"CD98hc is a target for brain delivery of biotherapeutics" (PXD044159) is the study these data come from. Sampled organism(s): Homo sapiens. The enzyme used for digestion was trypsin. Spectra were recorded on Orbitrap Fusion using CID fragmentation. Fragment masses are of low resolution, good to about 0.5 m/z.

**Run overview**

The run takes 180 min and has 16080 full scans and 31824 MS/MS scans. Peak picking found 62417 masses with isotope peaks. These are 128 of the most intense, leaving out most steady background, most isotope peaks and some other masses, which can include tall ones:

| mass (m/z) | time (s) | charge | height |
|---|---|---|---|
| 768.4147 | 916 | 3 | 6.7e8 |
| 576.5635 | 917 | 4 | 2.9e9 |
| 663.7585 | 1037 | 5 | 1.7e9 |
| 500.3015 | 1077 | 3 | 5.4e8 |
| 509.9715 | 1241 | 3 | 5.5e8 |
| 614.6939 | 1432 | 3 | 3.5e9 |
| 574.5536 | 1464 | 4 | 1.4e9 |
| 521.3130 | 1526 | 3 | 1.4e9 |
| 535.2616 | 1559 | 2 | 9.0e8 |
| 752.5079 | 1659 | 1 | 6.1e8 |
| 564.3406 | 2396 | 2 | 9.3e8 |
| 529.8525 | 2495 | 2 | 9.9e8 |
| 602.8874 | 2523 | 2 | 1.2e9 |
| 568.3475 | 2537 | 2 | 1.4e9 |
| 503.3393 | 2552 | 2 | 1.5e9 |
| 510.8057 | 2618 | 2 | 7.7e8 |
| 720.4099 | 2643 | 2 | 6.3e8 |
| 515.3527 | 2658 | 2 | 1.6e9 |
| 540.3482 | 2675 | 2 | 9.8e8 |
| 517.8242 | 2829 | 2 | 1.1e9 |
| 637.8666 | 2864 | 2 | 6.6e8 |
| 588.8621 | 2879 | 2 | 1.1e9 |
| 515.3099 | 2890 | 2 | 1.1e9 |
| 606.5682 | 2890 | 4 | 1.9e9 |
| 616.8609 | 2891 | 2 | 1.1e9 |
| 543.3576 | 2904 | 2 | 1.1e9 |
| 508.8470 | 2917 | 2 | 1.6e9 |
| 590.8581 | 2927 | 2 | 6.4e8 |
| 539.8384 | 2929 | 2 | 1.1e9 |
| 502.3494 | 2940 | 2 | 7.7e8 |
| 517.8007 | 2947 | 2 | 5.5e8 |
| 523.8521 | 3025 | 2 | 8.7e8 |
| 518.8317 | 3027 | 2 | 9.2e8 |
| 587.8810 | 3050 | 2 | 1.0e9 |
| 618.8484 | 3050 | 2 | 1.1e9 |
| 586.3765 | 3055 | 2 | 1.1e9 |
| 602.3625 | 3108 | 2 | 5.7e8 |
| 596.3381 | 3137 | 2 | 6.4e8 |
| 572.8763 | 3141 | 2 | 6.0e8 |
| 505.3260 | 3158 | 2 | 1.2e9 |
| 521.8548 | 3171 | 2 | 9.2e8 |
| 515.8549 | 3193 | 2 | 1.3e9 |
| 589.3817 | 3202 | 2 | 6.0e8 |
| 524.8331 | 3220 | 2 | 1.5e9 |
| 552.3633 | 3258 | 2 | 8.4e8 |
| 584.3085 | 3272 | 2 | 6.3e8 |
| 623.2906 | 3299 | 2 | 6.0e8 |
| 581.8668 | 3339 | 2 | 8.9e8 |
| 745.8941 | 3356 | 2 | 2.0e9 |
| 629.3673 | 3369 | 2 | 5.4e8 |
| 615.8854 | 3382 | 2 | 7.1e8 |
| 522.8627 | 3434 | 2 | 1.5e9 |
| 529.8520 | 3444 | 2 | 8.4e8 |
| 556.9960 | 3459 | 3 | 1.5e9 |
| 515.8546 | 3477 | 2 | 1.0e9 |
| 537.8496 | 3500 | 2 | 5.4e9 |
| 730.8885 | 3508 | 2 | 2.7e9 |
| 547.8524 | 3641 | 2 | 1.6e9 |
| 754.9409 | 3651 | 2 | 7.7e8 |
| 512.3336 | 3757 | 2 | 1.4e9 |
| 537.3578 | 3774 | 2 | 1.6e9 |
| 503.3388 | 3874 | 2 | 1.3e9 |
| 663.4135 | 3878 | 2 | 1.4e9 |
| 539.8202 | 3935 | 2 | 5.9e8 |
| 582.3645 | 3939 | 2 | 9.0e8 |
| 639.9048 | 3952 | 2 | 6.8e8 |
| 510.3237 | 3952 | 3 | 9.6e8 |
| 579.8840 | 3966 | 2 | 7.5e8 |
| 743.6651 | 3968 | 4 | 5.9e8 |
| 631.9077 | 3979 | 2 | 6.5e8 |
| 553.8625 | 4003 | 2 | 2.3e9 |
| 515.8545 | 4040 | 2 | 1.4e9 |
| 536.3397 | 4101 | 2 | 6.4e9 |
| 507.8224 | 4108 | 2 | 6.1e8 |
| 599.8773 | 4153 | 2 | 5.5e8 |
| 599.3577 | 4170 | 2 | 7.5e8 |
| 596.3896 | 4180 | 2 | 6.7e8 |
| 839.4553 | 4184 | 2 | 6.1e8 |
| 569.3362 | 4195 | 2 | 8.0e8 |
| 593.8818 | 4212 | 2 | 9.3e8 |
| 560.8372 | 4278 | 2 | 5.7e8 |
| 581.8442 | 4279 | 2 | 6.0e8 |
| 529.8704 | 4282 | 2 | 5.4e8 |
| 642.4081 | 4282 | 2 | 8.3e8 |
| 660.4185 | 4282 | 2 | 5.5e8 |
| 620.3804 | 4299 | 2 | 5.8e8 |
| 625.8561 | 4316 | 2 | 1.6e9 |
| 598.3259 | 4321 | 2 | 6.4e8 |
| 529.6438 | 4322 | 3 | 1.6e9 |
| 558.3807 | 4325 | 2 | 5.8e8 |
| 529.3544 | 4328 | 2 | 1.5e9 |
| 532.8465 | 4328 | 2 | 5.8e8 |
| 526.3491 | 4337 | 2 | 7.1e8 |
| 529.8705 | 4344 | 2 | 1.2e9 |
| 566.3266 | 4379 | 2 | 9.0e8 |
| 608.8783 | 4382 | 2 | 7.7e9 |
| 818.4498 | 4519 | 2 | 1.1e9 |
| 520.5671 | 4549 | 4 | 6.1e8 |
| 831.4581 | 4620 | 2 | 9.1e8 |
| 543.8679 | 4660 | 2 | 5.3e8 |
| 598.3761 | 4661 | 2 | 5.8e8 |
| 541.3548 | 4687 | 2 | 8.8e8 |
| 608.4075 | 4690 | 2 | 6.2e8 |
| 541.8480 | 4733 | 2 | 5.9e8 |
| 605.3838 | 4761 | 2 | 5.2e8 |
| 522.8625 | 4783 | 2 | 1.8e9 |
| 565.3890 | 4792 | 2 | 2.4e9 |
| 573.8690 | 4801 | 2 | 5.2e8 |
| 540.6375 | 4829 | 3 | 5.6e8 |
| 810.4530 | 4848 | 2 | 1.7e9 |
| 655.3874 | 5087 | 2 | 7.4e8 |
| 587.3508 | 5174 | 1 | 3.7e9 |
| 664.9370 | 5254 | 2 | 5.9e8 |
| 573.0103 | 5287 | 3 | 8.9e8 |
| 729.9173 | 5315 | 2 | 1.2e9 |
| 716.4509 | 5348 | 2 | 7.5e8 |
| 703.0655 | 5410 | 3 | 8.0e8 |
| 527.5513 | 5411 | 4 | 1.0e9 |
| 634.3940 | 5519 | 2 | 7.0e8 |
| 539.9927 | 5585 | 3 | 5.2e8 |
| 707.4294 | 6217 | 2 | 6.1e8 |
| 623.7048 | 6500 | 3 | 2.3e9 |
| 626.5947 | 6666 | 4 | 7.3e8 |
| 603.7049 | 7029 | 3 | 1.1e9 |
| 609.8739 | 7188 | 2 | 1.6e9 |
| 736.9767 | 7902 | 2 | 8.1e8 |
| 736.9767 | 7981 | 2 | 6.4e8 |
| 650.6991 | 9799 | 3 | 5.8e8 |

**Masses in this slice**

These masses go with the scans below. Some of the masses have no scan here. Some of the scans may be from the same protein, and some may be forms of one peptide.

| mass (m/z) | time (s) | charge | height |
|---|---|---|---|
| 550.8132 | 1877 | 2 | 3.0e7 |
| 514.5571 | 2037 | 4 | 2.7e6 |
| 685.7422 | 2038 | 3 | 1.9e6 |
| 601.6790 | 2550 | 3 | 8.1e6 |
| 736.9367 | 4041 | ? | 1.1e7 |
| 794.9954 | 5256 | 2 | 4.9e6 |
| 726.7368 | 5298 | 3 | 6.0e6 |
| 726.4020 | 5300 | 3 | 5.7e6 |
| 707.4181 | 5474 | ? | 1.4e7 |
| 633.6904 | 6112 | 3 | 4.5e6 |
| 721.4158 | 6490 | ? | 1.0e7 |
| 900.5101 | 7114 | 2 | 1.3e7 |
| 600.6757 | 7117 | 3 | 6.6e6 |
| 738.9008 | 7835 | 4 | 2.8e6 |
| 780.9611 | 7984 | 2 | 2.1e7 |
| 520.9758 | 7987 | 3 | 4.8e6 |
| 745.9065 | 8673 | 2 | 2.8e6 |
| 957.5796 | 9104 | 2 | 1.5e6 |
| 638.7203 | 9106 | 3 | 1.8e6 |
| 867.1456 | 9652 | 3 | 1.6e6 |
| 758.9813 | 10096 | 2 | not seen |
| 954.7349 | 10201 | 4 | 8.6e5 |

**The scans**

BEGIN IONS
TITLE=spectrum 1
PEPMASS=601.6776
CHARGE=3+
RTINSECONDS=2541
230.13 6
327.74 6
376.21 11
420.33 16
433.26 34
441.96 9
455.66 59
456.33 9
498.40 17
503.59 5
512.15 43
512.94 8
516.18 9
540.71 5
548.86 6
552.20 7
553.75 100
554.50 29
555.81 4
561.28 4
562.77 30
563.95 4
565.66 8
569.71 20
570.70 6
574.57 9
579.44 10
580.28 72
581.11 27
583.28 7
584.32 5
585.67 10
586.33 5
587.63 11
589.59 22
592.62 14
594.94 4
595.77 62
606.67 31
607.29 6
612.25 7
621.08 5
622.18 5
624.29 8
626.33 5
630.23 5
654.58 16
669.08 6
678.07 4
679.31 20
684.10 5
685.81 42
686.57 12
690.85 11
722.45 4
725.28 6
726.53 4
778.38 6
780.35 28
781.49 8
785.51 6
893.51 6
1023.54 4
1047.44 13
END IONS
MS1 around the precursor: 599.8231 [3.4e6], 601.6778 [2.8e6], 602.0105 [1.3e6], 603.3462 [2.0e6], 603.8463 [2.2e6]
Explained peaks:
  376.21 y1
  433.26 y2
  580.28 y3
  679.31 y4
  780.35 y5
  893.51 y6
  327.74 b4(2+)
  725.28 b5
  420.33 b6(2+)
  455.66 b7(2+)
  1023.54 b8
  512.15 b8(2+)
  562.77 b9(2+)
  612.25 b10(2+)
  685.81 b11(2+)
  553.75 b9-H2O(2+)
  626.33 a4
  595.77 precursor-H2O(3+)
  581.11 y3 iso1
  781.49 y5 iso1
Match: [TMT6plex]-SVTHANALTVM[Oxidation]GK[TMT6plex]
Assignment confidence: secure, 99%
Protein: Band 3 anion transport protein (SLC4A1, P02730)

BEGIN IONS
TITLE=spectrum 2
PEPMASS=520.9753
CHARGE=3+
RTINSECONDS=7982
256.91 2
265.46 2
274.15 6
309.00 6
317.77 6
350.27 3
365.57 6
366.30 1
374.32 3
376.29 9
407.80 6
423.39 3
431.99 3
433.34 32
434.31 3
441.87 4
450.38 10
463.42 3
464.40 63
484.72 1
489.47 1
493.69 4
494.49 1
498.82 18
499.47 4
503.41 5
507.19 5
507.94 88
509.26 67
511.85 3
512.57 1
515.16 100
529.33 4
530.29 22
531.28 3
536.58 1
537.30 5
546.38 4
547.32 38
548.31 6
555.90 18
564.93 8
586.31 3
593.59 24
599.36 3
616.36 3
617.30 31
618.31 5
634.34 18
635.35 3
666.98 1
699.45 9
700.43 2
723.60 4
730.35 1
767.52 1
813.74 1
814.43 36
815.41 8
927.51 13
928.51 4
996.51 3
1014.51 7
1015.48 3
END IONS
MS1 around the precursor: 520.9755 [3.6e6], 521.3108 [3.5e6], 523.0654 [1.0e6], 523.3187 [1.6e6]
Explained peaks:
  376.29 y1
  433.34 y2
  547.32 y3
  274.15 y3(2+)
  634.34 y4
  317.77 y4(2+)
  374.32 y5(2+)
  586.31 b3
  699.45 b4
  814.43 b5
  407.80 b5(2+)
  927.51 b6
  464.40 b6(2+)
  507.94 b7(2+)
  564.93 b8(2+)
  593.59 b9(2+)
  530.29 y3-NH3
  616.36 y4-H2O
  617.30 y4-NH3
  996.51 b7-H2O
  498.82 b7-H2O(2+)
  555.90 b8-H2O(2+)
  515.16 precursor-H2O(3+)
  434.31 y2 iso1
  531.28 y3-NH3 iso1
  548.31 y3 iso1
  618.31 y4-NH3 iso1
  635.35 y4 iso1
  700.43 b4 iso1
  815.41 b5 iso1
  928.51 b6 iso1
Match: [TMT6plex]-WIGLDLSNGK[TMT6plex]
Assignment confidence: secure, 99%
Protein: T-complex protein 1 subunit alpha (TCP1, P17987)

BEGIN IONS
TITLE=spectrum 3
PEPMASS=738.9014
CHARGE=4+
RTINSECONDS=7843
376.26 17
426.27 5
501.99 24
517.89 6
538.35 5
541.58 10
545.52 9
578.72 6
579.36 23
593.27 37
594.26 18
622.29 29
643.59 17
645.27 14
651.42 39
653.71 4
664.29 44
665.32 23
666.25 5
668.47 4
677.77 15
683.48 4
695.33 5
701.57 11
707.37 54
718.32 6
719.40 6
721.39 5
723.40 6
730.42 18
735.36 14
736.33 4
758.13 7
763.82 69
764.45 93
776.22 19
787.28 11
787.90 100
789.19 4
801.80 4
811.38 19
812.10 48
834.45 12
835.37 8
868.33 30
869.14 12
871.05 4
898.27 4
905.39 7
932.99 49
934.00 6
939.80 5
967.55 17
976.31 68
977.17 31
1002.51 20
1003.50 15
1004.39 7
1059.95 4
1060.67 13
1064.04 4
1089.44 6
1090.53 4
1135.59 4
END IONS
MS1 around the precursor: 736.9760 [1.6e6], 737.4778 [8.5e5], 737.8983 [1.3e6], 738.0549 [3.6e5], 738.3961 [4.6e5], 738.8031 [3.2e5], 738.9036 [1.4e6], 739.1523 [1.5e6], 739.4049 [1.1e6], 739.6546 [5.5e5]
Explained peaks:
  593.27 y5
  664.29 y6
  735.36 y7
  834.45 y8
  905.39 y9
  1002.51 y10
  501.99 y10(2+)
  1089.44 y11
  545.52 y11(2+)
  538.35 b7(2+)
  643.59 b9(2+)
  776.22 b12(2+)
  811.38 b13(2+)
  868.33 b14(2+)
  932.99 b15(2+)
  976.31 b16(2+)
  718.32 y7-NH3
  594.26 y5 iso1
  665.32 y6 iso1
  736.33 y7 iso1
  1003.50 y10 iso1
  1090.53 y11 iso1
Match: [TMT6plex]-SWPGYVRPLPPAAIESPAVAAPAYSR
Assignment confidence: probable, 90%
Protein: Heat shock protein beta-1 (HSPB1, P04792)

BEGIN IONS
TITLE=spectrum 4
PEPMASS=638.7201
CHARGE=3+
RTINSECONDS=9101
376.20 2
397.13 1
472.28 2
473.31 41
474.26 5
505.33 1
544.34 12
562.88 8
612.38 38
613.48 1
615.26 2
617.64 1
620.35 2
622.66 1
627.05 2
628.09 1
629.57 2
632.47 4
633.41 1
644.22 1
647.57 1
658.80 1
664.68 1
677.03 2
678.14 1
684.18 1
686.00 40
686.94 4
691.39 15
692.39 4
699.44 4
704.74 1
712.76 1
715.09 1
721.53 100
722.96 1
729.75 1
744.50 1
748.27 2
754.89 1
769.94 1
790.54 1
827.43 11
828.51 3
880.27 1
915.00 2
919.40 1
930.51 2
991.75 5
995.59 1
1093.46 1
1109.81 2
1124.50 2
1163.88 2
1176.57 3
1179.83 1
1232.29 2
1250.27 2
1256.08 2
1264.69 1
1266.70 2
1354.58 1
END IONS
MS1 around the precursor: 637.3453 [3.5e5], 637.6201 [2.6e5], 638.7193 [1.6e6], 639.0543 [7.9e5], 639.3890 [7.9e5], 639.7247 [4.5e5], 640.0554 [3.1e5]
Explained peaks:
  473.31 y2
  544.34 y3
  691.39 y4
  699.44 b5
  827.43 b6
  1124.50 b9
  562.88 b9(2+)
  612.38 b10(2+)
  686.00 b11(2+)
  721.53 y11(2+) or b12(2+)
  474.26 y2 iso1
  692.39 y4 iso1
  828.51 b6 iso1
Match: [TMT6plex]-VSGLIQPAEVFAPK[TMT6plex]
Assignment confidence: secure, 99%
Protein: Myotubularin-related protein 13 (SBF2, Q86WG5)

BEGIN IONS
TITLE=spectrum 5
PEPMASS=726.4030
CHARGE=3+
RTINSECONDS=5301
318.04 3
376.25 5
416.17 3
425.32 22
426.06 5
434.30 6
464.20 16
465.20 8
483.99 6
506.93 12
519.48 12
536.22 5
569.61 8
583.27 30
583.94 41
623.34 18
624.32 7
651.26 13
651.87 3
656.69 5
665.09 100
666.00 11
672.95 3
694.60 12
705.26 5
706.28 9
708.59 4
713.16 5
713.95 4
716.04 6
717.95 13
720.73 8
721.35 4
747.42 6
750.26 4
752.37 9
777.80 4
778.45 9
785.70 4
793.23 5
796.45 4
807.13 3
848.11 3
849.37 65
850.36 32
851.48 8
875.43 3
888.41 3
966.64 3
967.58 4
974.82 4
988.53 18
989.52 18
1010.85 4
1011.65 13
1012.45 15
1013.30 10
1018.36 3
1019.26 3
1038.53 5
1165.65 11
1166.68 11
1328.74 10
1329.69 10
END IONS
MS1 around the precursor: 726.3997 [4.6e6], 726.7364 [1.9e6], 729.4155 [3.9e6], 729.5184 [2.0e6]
Explained peaks:
  376.25 y1
  536.22 y2
  623.34 y3
  752.37 y4
  849.37 y5
  1012.45 y6
  506.93 y6(2+)
  705.26 y10(2+)
  434.30 b5(2+)
  966.64 b6
  519.48 b7(2+)
  1165.65 b8
  583.27 b8(2+)
  1328.74 b9
  665.09 b9(2+)
  425.32 y5(2+) or b5-H2O(2+)
  720.73 precursor-H2O(3+)
  624.32 y3 iso1
  850.36 y5 iso1
  1013.30 y6 iso1
  1329.69 b9 iso1
Match: [TMT6plex]-VRPWVVAQYPESC[Carbamidomethyl]K[TMT6plex]
Assignment confidence: secure, 99%
Protein: Zinc finger and SCAN domain-containing protein 18 (ZSCAN18, Q8TBC5)

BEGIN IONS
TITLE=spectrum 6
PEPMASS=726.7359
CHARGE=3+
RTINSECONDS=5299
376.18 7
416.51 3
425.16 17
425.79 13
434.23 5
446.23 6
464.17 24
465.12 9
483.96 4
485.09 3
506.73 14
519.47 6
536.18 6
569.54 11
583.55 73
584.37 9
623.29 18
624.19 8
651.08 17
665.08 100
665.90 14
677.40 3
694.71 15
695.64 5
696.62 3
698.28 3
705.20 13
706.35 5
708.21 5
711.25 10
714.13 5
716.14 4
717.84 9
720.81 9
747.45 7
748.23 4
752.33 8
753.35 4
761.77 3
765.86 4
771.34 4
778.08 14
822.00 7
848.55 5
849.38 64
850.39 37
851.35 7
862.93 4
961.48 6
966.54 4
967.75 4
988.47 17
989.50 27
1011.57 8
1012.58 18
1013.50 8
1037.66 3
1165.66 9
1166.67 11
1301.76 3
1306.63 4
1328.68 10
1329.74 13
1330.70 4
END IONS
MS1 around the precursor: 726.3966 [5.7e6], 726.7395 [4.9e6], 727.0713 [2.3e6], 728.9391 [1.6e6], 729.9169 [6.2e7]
Explained peaks:
  376.18 y1
  536.18 y2
  623.29 y3
  752.33 y4
  849.38 y5
  1012.58 y6
  506.73 y6(2+)
  434.23 b5(2+)
  966.54 b6
  483.96 b6(2+)
  1037.66 b7
  519.47 b7(2+)
  1165.66 b8
  583.55 b8(2+)
  1328.68 b9
  665.08 b9(2+)
  778.08 b11(2+)
  705.20 y10(2+) or b10-NH3(2+)
  624.19 y3 iso1
  753.35 y4 iso1
  850.39 y5 iso1
  1013.50 y6 iso1
Match: [TMT6plex]-VRPWVVAQYPESC[Carbamidomethyl]K[TMT6plex] isolated at M+1
Assignment confidence: probable, 95%
Protein: Zinc finger and SCAN domain-containing protein 18 (ZSCAN18, Q8TBC5)

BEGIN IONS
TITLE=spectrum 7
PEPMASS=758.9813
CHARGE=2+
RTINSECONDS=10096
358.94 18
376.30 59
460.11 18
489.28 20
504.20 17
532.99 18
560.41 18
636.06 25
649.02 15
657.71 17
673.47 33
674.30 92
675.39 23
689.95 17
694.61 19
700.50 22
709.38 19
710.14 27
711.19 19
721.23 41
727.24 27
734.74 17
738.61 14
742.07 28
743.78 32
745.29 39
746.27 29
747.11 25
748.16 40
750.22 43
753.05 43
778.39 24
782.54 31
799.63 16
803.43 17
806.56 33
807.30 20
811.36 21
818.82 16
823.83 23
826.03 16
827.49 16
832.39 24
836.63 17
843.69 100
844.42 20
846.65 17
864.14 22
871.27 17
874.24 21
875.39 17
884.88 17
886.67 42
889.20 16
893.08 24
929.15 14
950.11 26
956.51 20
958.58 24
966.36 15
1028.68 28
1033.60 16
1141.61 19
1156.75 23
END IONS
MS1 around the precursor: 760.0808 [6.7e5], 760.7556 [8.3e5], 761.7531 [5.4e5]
Explained peaks:
  376.30 y1
  489.28 y2
  560.41 y3
  673.47 y4
  843.69 y6
  958.58 y7
  1156.75 y9
  460.11 b2
  674.30 b4
  745.29 b5
  844.42 b6
  1028.68 b8
  1141.61 b9
  750.22 precursor-H2O(2+)
  675.39 b4 iso1
Match: [TMT6plex]-MVVDAVLAIK[TMT6plex]
Assignment confidence: secure, 99%
Protein: T-complex protein 1 subunit alpha (TCP1, P17987)

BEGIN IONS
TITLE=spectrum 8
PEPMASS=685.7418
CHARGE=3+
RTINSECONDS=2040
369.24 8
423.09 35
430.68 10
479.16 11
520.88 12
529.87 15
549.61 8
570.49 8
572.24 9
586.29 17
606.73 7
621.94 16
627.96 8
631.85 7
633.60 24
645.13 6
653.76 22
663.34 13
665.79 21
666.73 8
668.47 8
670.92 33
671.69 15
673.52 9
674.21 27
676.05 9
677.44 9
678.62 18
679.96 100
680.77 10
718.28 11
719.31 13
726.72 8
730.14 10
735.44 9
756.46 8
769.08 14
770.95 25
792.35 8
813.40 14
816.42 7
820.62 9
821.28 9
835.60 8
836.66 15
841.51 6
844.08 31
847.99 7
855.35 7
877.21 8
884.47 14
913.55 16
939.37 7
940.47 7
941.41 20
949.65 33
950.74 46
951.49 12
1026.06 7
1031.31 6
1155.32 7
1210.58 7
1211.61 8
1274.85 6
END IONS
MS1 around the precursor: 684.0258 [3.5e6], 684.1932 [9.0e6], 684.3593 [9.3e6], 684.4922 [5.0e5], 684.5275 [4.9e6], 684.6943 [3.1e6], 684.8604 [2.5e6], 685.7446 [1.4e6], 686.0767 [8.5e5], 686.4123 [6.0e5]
Explained peaks:
  369.24 y3
  726.72 y4
  813.40 y5
  884.47 y6
  606.73 y9(2+)
  663.34 y10(2+)
  792.35 y12(2+)
  529.87 b7(2+)
  586.29 b8(2+)
  621.94 b9(2+)
  665.79 b10(2+)
  844.08 b11(2+)
  941.41 b13(2+)
  627.96 b13(3+)
  520.88 b7-H2O(2+)
  679.96 precursor-H2O(3+)
Match: [TMT6plex]-SRQELNTIASK[TMT6plex]PPR
Assignment confidence: secure, 99%
Protein: Integrin alpha-M (ITGAM, P11215)

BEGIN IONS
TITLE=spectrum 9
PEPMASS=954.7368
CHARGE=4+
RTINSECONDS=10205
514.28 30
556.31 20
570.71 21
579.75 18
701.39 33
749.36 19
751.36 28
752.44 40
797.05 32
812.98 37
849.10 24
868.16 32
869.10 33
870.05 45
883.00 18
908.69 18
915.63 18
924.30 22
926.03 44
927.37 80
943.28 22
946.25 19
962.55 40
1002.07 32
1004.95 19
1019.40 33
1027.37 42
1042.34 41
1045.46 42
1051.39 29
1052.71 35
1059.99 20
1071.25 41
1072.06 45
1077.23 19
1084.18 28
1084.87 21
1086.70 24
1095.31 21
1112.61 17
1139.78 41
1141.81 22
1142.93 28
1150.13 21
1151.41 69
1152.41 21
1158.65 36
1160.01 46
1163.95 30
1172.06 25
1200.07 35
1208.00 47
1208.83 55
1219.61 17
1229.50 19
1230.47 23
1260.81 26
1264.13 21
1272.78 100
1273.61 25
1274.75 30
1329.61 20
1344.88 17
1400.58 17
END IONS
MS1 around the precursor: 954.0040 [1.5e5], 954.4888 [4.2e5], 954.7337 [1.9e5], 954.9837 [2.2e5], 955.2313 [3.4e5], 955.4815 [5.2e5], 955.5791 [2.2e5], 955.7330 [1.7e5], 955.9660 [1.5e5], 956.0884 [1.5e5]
Explained peaks:
  752.44 y6
  812.98 y12(2+)
  962.55 y15(2+)
  1042.34 y16(2+)
  1071.25 y17(2+)
  1151.41 y18(2+)
  1208.00 y19(2+)
  1272.78 y20(2+)
  849.10 y20(3+)
  1329.61 y21(2+)
  924.30 y22(3+)
  1045.46 b6
  1158.65 b7
  1400.58 b9
  1344.88 b21-H2O(2+)
  927.37 y14(2+) or b5-NH3
Match: [TMT6plex]-LQYYFTLLENC[Carbamidomethyl]GC[Carbamidomethyl]ADLGNC[Carbamidomethyl]AIK[TMT6plex]PETHIR isolated at M+1
Assignment confidence: probable, 90%
Protein: NBAS subunit of NRZ tethering complex (NBAS, A2RRP1)

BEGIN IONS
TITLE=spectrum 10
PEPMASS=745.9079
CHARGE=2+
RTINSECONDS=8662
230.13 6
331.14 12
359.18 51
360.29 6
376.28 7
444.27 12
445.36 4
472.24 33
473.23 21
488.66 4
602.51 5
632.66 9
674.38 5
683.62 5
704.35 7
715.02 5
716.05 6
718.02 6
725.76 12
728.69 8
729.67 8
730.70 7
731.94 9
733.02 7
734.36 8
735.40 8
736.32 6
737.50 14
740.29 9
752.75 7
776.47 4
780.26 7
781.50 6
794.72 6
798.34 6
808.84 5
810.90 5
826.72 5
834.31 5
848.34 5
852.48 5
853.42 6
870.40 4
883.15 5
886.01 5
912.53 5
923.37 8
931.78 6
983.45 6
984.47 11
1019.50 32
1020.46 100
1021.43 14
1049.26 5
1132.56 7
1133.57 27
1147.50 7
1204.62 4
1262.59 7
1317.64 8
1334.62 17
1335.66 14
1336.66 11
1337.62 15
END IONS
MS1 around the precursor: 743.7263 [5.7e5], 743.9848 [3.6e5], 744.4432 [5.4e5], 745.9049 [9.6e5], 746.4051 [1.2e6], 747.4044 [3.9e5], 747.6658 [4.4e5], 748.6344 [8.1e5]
Explained peaks:
  1019.50 y8
  1132.56 y9
  359.18 b1
  472.24 b2
  852.48 b5
  983.45 b6
  834.31 b5-H2O
  331.14 a1
  444.27 a2
  360.29 b1 iso1
Match: [TMT6plex]-ELPPWMYGLR
Assignment confidence: probable, 90%
Protein: Volume-regulated anion channel subunit LRRC8C (LRRC8C, Q8TDW0)

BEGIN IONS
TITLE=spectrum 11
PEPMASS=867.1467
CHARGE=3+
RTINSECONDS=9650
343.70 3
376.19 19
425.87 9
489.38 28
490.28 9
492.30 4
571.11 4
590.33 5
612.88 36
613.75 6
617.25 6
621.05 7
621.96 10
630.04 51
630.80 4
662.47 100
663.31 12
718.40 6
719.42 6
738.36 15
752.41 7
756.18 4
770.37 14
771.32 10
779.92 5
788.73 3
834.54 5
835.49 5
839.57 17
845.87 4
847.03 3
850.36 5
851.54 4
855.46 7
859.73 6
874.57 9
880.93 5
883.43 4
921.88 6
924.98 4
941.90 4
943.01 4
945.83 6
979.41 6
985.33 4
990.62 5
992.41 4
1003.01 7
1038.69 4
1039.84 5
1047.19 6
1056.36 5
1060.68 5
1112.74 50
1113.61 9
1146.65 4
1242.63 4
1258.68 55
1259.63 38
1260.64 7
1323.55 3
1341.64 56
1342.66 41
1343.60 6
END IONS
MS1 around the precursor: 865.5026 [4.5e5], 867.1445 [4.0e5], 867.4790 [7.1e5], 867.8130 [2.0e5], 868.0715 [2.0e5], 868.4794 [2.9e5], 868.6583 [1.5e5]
Explained peaks:
  376.19 y1
  489.38 y2
  718.40 y4
  874.57 y6
  1258.68 y10
  630.04 y10(2+)
  590.33 b4
  850.36 b6
  425.87 b6(2+)
  1242.63 b9
  621.96 b9(2+)
  1341.64 b10
  1112.74 b19(2+)
  719.42 b5-H2O
  662.47 b10-H2O(2+)
  490.28 y2 iso1
  1259.63 y10 iso1
  1342.66 b10 iso1
Match: [TMT6plex]-ATGMFLQYTVPGTEGVTQLK[TMT6plex]
Assignment confidence: probable, 90%
Protein: Zinc finger FYVE domain-containing protein 21 (ZFYVE21, Q9BQ24)

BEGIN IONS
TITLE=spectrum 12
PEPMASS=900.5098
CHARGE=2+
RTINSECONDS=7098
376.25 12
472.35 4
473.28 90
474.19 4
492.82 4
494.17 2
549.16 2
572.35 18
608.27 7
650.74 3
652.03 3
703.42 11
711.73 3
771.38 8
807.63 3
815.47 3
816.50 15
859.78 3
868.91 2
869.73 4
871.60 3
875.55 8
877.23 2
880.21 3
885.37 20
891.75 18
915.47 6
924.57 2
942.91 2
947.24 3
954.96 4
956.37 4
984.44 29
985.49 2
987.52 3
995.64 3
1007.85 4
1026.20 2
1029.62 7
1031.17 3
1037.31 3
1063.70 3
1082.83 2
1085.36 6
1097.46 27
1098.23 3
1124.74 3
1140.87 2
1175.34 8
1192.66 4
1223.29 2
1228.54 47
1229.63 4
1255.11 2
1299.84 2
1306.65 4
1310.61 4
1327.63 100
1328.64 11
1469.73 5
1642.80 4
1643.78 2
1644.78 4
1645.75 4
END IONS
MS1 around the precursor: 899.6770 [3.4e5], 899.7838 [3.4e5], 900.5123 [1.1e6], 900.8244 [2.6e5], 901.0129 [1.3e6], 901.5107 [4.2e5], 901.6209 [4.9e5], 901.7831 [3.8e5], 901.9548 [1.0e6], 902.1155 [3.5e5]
Explained peaks:
  376.25 y1
  473.28 y2
  572.35 y3
  703.42 y4
  816.50 y5
  915.47 y6
  1029.62 y7
  1192.66 y8
  1306.65 y9
  1469.73 y10
  494.17 b2
  608.27 b3
  771.38 b4
  885.37 b5
  984.44 b6
  1097.46 b7
  1228.54 b8
  1327.63 b9
  1310.61 b9-NH3
  891.75 precursor-H2O(2+)
  474.19 y2 iso1
  985.49 b6 iso1
  1229.63 b8 iso1
  1328.64 b9 iso1
Match: [TMT6plex]-TYNYNVLMVPK[TMT6plex]
Assignment confidence: secure, 99%
Protein: Band 3 anion transport protein (SLC4A1, P02730)

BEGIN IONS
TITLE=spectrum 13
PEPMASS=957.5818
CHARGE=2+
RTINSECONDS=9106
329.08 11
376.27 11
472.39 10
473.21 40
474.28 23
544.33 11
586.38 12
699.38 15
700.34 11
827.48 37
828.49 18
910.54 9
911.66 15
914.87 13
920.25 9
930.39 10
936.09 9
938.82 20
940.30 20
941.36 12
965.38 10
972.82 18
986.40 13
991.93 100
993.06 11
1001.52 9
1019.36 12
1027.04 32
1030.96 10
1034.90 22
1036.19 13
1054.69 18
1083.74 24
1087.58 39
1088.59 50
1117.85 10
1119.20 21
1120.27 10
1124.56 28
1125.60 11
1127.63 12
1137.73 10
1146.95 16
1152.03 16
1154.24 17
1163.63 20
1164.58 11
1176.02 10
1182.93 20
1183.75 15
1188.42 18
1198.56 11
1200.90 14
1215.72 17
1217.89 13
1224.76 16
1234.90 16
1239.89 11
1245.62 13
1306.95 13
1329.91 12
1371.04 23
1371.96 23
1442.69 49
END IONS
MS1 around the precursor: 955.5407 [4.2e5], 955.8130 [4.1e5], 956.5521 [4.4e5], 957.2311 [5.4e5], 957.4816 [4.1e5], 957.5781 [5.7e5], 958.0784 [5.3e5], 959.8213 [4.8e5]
The same neutral mass as scan 4, in a different charge state and at about the same time. Recurring here: scan 4's b5, b6, b9 and y3.
Explained peaks:
  376.27 y1
  544.33 y3
  1087.58 y8
  1215.72 y9
  329.08 b1
  586.38 b4
  699.38 b5
  827.48 b6
  1124.56 b9
  473.21 b3 or y2
  828.49 b6 iso1
  1125.60 b9 iso1
Match: [TMT6plex]-VSGLIQPAEVFAPK[TMT6plex]
Assignment confidence: probable, 90%
Protein: Myotubularin-related protein 13 (SBF2, Q86WG5)

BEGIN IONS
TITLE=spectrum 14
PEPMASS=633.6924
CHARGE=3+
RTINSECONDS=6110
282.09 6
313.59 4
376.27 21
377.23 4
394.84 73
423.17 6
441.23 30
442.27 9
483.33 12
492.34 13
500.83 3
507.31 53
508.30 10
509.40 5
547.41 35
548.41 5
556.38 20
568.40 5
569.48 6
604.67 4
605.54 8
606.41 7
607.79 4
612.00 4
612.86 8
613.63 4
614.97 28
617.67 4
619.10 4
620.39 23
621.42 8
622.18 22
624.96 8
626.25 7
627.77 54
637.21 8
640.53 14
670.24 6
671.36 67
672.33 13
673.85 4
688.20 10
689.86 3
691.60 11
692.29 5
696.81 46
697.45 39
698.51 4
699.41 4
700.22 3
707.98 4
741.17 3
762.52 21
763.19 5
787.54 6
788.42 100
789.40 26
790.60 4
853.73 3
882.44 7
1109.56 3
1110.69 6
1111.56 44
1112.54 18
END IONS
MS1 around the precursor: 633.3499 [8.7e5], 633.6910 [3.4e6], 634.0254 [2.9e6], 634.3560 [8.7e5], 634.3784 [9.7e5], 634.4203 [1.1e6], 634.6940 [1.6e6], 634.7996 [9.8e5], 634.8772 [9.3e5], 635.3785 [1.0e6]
Explained peaks:
  376.27 y1
  507.31 y2
  620.39 y3
  691.60 y4
  788.42 y5
  394.84 y5(2+)
  614.97 y9(2+)
  671.36 b4
  882.44 b6
  492.34 b7(2+)
  1111.56 b8
  556.38 b8(2+)
  640.53 b10(2+)
  696.81 b11(2+)
  762.52 b12(2+)
  483.33 b7-H2O(2+)
  547.41 b8-H2O(2+)
  627.77 precursor-H2O(3+)
  377.23 y1 iso1
  508.30 y2 iso1
  621.42 y3 iso1
  672.33 b4 iso1
  789.40 y5 iso1
  1112.54 b8 iso1
Match: [TMT6plex]-MPNVPNTQPAIMK[TMT6plex]
Assignment confidence: secure, 99%
Protein: Secretory carrier-associated membrane protein 1 (SCAMP1, O15126)

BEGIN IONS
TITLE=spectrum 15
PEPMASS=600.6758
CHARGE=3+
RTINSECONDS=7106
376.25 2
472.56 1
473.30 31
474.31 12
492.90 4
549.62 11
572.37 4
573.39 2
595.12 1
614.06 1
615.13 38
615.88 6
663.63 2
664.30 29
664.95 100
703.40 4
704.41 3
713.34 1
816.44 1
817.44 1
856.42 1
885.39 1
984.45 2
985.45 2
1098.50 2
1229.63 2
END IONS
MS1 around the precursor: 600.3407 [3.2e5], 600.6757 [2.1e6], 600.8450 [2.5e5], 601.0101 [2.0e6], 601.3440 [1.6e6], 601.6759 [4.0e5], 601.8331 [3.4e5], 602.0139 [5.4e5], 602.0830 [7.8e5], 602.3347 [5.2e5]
The same neutral mass as scan 12, at another charge and at about the same time. The peaks in common include scan 12's b5, b6, y1, y2, y3, y4 and y5.
Explained peaks:
  376.25 y1
  473.30 y2
  572.37 y3
  703.40 y4
  816.44 y5
  885.39 b5
  984.45 b6
  492.90 b6(2+)
  549.62 b7(2+)
  615.13 b8(2+)
  664.30 b9(2+)
  474.31 y2 iso1
Match: [TMT6plex]-TYNYNVLMVPK[TMT6plex]
Assignment confidence: probable, 90%
Protein: Band 3 anion transport protein (SLC4A1, P02730)

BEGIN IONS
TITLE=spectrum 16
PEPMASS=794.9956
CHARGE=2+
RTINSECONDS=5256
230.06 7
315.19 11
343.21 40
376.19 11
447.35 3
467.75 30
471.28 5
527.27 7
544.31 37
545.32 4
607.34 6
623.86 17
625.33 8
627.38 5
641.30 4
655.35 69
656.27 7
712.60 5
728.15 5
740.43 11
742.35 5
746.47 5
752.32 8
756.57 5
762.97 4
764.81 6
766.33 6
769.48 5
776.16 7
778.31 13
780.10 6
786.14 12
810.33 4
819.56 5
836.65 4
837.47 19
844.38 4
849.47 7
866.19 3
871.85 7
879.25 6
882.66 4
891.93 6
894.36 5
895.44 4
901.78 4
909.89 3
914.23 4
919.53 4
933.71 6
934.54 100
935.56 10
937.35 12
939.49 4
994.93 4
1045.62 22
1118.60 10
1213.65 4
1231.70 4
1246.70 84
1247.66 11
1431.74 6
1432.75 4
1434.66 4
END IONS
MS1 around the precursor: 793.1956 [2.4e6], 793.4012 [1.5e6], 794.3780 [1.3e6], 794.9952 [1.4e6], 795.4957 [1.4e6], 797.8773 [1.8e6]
Explained peaks:
  376.19 y1
  447.35 y2
  544.31 y3
  740.43 y5
  837.47 y6
  934.54 y7
  467.75 y7(2+)
  1246.70 y10
  623.86 y10(2+)
  343.21 b1
  655.35 b4
  752.32 b5
  849.47 b6
  1045.62 b8
  1213.65 b10
  625.33 y4-H2O
  819.56 y6-H2O
  315.19 a1
  627.38 a4
  786.14 precursor-H2O(2+)
  545.32 y3 iso1
  656.27 b4 iso1
  935.56 y7 iso1
  1247.66 y10 iso1
Match: [TMT6plex]-IPSQPPPVPAK[TMT6plex]
Assignment confidence: secure, 99%
Protein: SAM and SH3 domain-containing protein 1 (SASH1, O94885)

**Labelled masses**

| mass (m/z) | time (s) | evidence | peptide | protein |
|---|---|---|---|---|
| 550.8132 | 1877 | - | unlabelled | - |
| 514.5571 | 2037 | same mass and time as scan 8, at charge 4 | [TMT6plex]-SRQELNTIASK[TMT6plex]PPR | ITGAM |
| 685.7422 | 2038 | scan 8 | [TMT6plex]-SRQELNTIASK[TMT6plex]PPR | ITGAM |
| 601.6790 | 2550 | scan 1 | [TMT6plex]-SVTHANALTVM[Oxidation]GK[TMT6plex] | SLC4A1 |
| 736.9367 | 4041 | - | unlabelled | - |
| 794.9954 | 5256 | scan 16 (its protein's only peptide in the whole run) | [TMT6plex]-IPSQPPPVPAK[TMT6plex] | SASH1 (rests on one peptide) |
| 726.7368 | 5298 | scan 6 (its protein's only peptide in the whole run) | [TMT6plex]-VRPWVVAQYPESC[Carbamidomethyl]K[TMT6plex] isolated at M+1 | ZSCAN18 (rests on one peptide) |
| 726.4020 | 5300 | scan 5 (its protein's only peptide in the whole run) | [TMT6plex]-VRPWVVAQYPESC[Carbamidomethyl]K[TMT6plex] | ZSCAN18 (rests on one peptide) |
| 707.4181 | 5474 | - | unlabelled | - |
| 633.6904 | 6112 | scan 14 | [TMT6plex]-MPNVPNTQPAIMK[TMT6plex] | SCAMP1 |
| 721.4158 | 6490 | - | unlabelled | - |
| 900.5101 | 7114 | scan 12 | [TMT6plex]-TYNYNVLMVPK[TMT6plex] | SLC4A1 |
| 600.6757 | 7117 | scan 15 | [TMT6plex]-TYNYNVLMVPK[TMT6plex] | SLC4A1 |
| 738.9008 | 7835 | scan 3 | [TMT6plex]-SWPGYVRPLPPAAIESPAVAAPAYSR | HSPB1 |
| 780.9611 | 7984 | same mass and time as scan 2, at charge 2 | [TMT6plex]-WIGLDLSNGK[TMT6plex] | TCP1 |
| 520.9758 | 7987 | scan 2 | [TMT6plex]-WIGLDLSNGK[TMT6plex] | TCP1 |
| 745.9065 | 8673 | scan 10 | [TMT6plex]-ELPPWMYGLR | LRRC8C |
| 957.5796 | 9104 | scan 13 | [TMT6plex]-VSGLIQPAEVFAPK[TMT6plex] | SBF2 |
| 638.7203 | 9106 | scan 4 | [TMT6plex]-VSGLIQPAEVFAPK[TMT6plex] | SBF2 |
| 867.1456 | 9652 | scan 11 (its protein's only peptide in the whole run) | [TMT6plex]-ATGMFLQYTVPGTEGVTQLK[TMT6plex] | ZFYVE21 (rests on one peptide) |
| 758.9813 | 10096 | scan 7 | [TMT6plex]-MVVDAVLAIK[TMT6plex] | TCP1 |
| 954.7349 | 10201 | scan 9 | [TMT6plex]-LQYYFTLLENC[Carbamidomethyl]GC[Carbamidomethyl]ADLGNC[Carbamidomethyl]AIK[TMT6plex]PETHIR isolated at M+1 | NBAS |

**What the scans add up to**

- Scans 1, 12 and 15: 2 peptides of Band 3 anion transport protein (SLC4A1, P02730). These scans cover residues 552-562 and 731-743 of its 911 residues.
- Scans 2 and 7: 2 peptides of T-complex protein 1 subunit alpha (TCP1, P17987). These scans cover residues 171-180 and 485-494 of its 556 residues.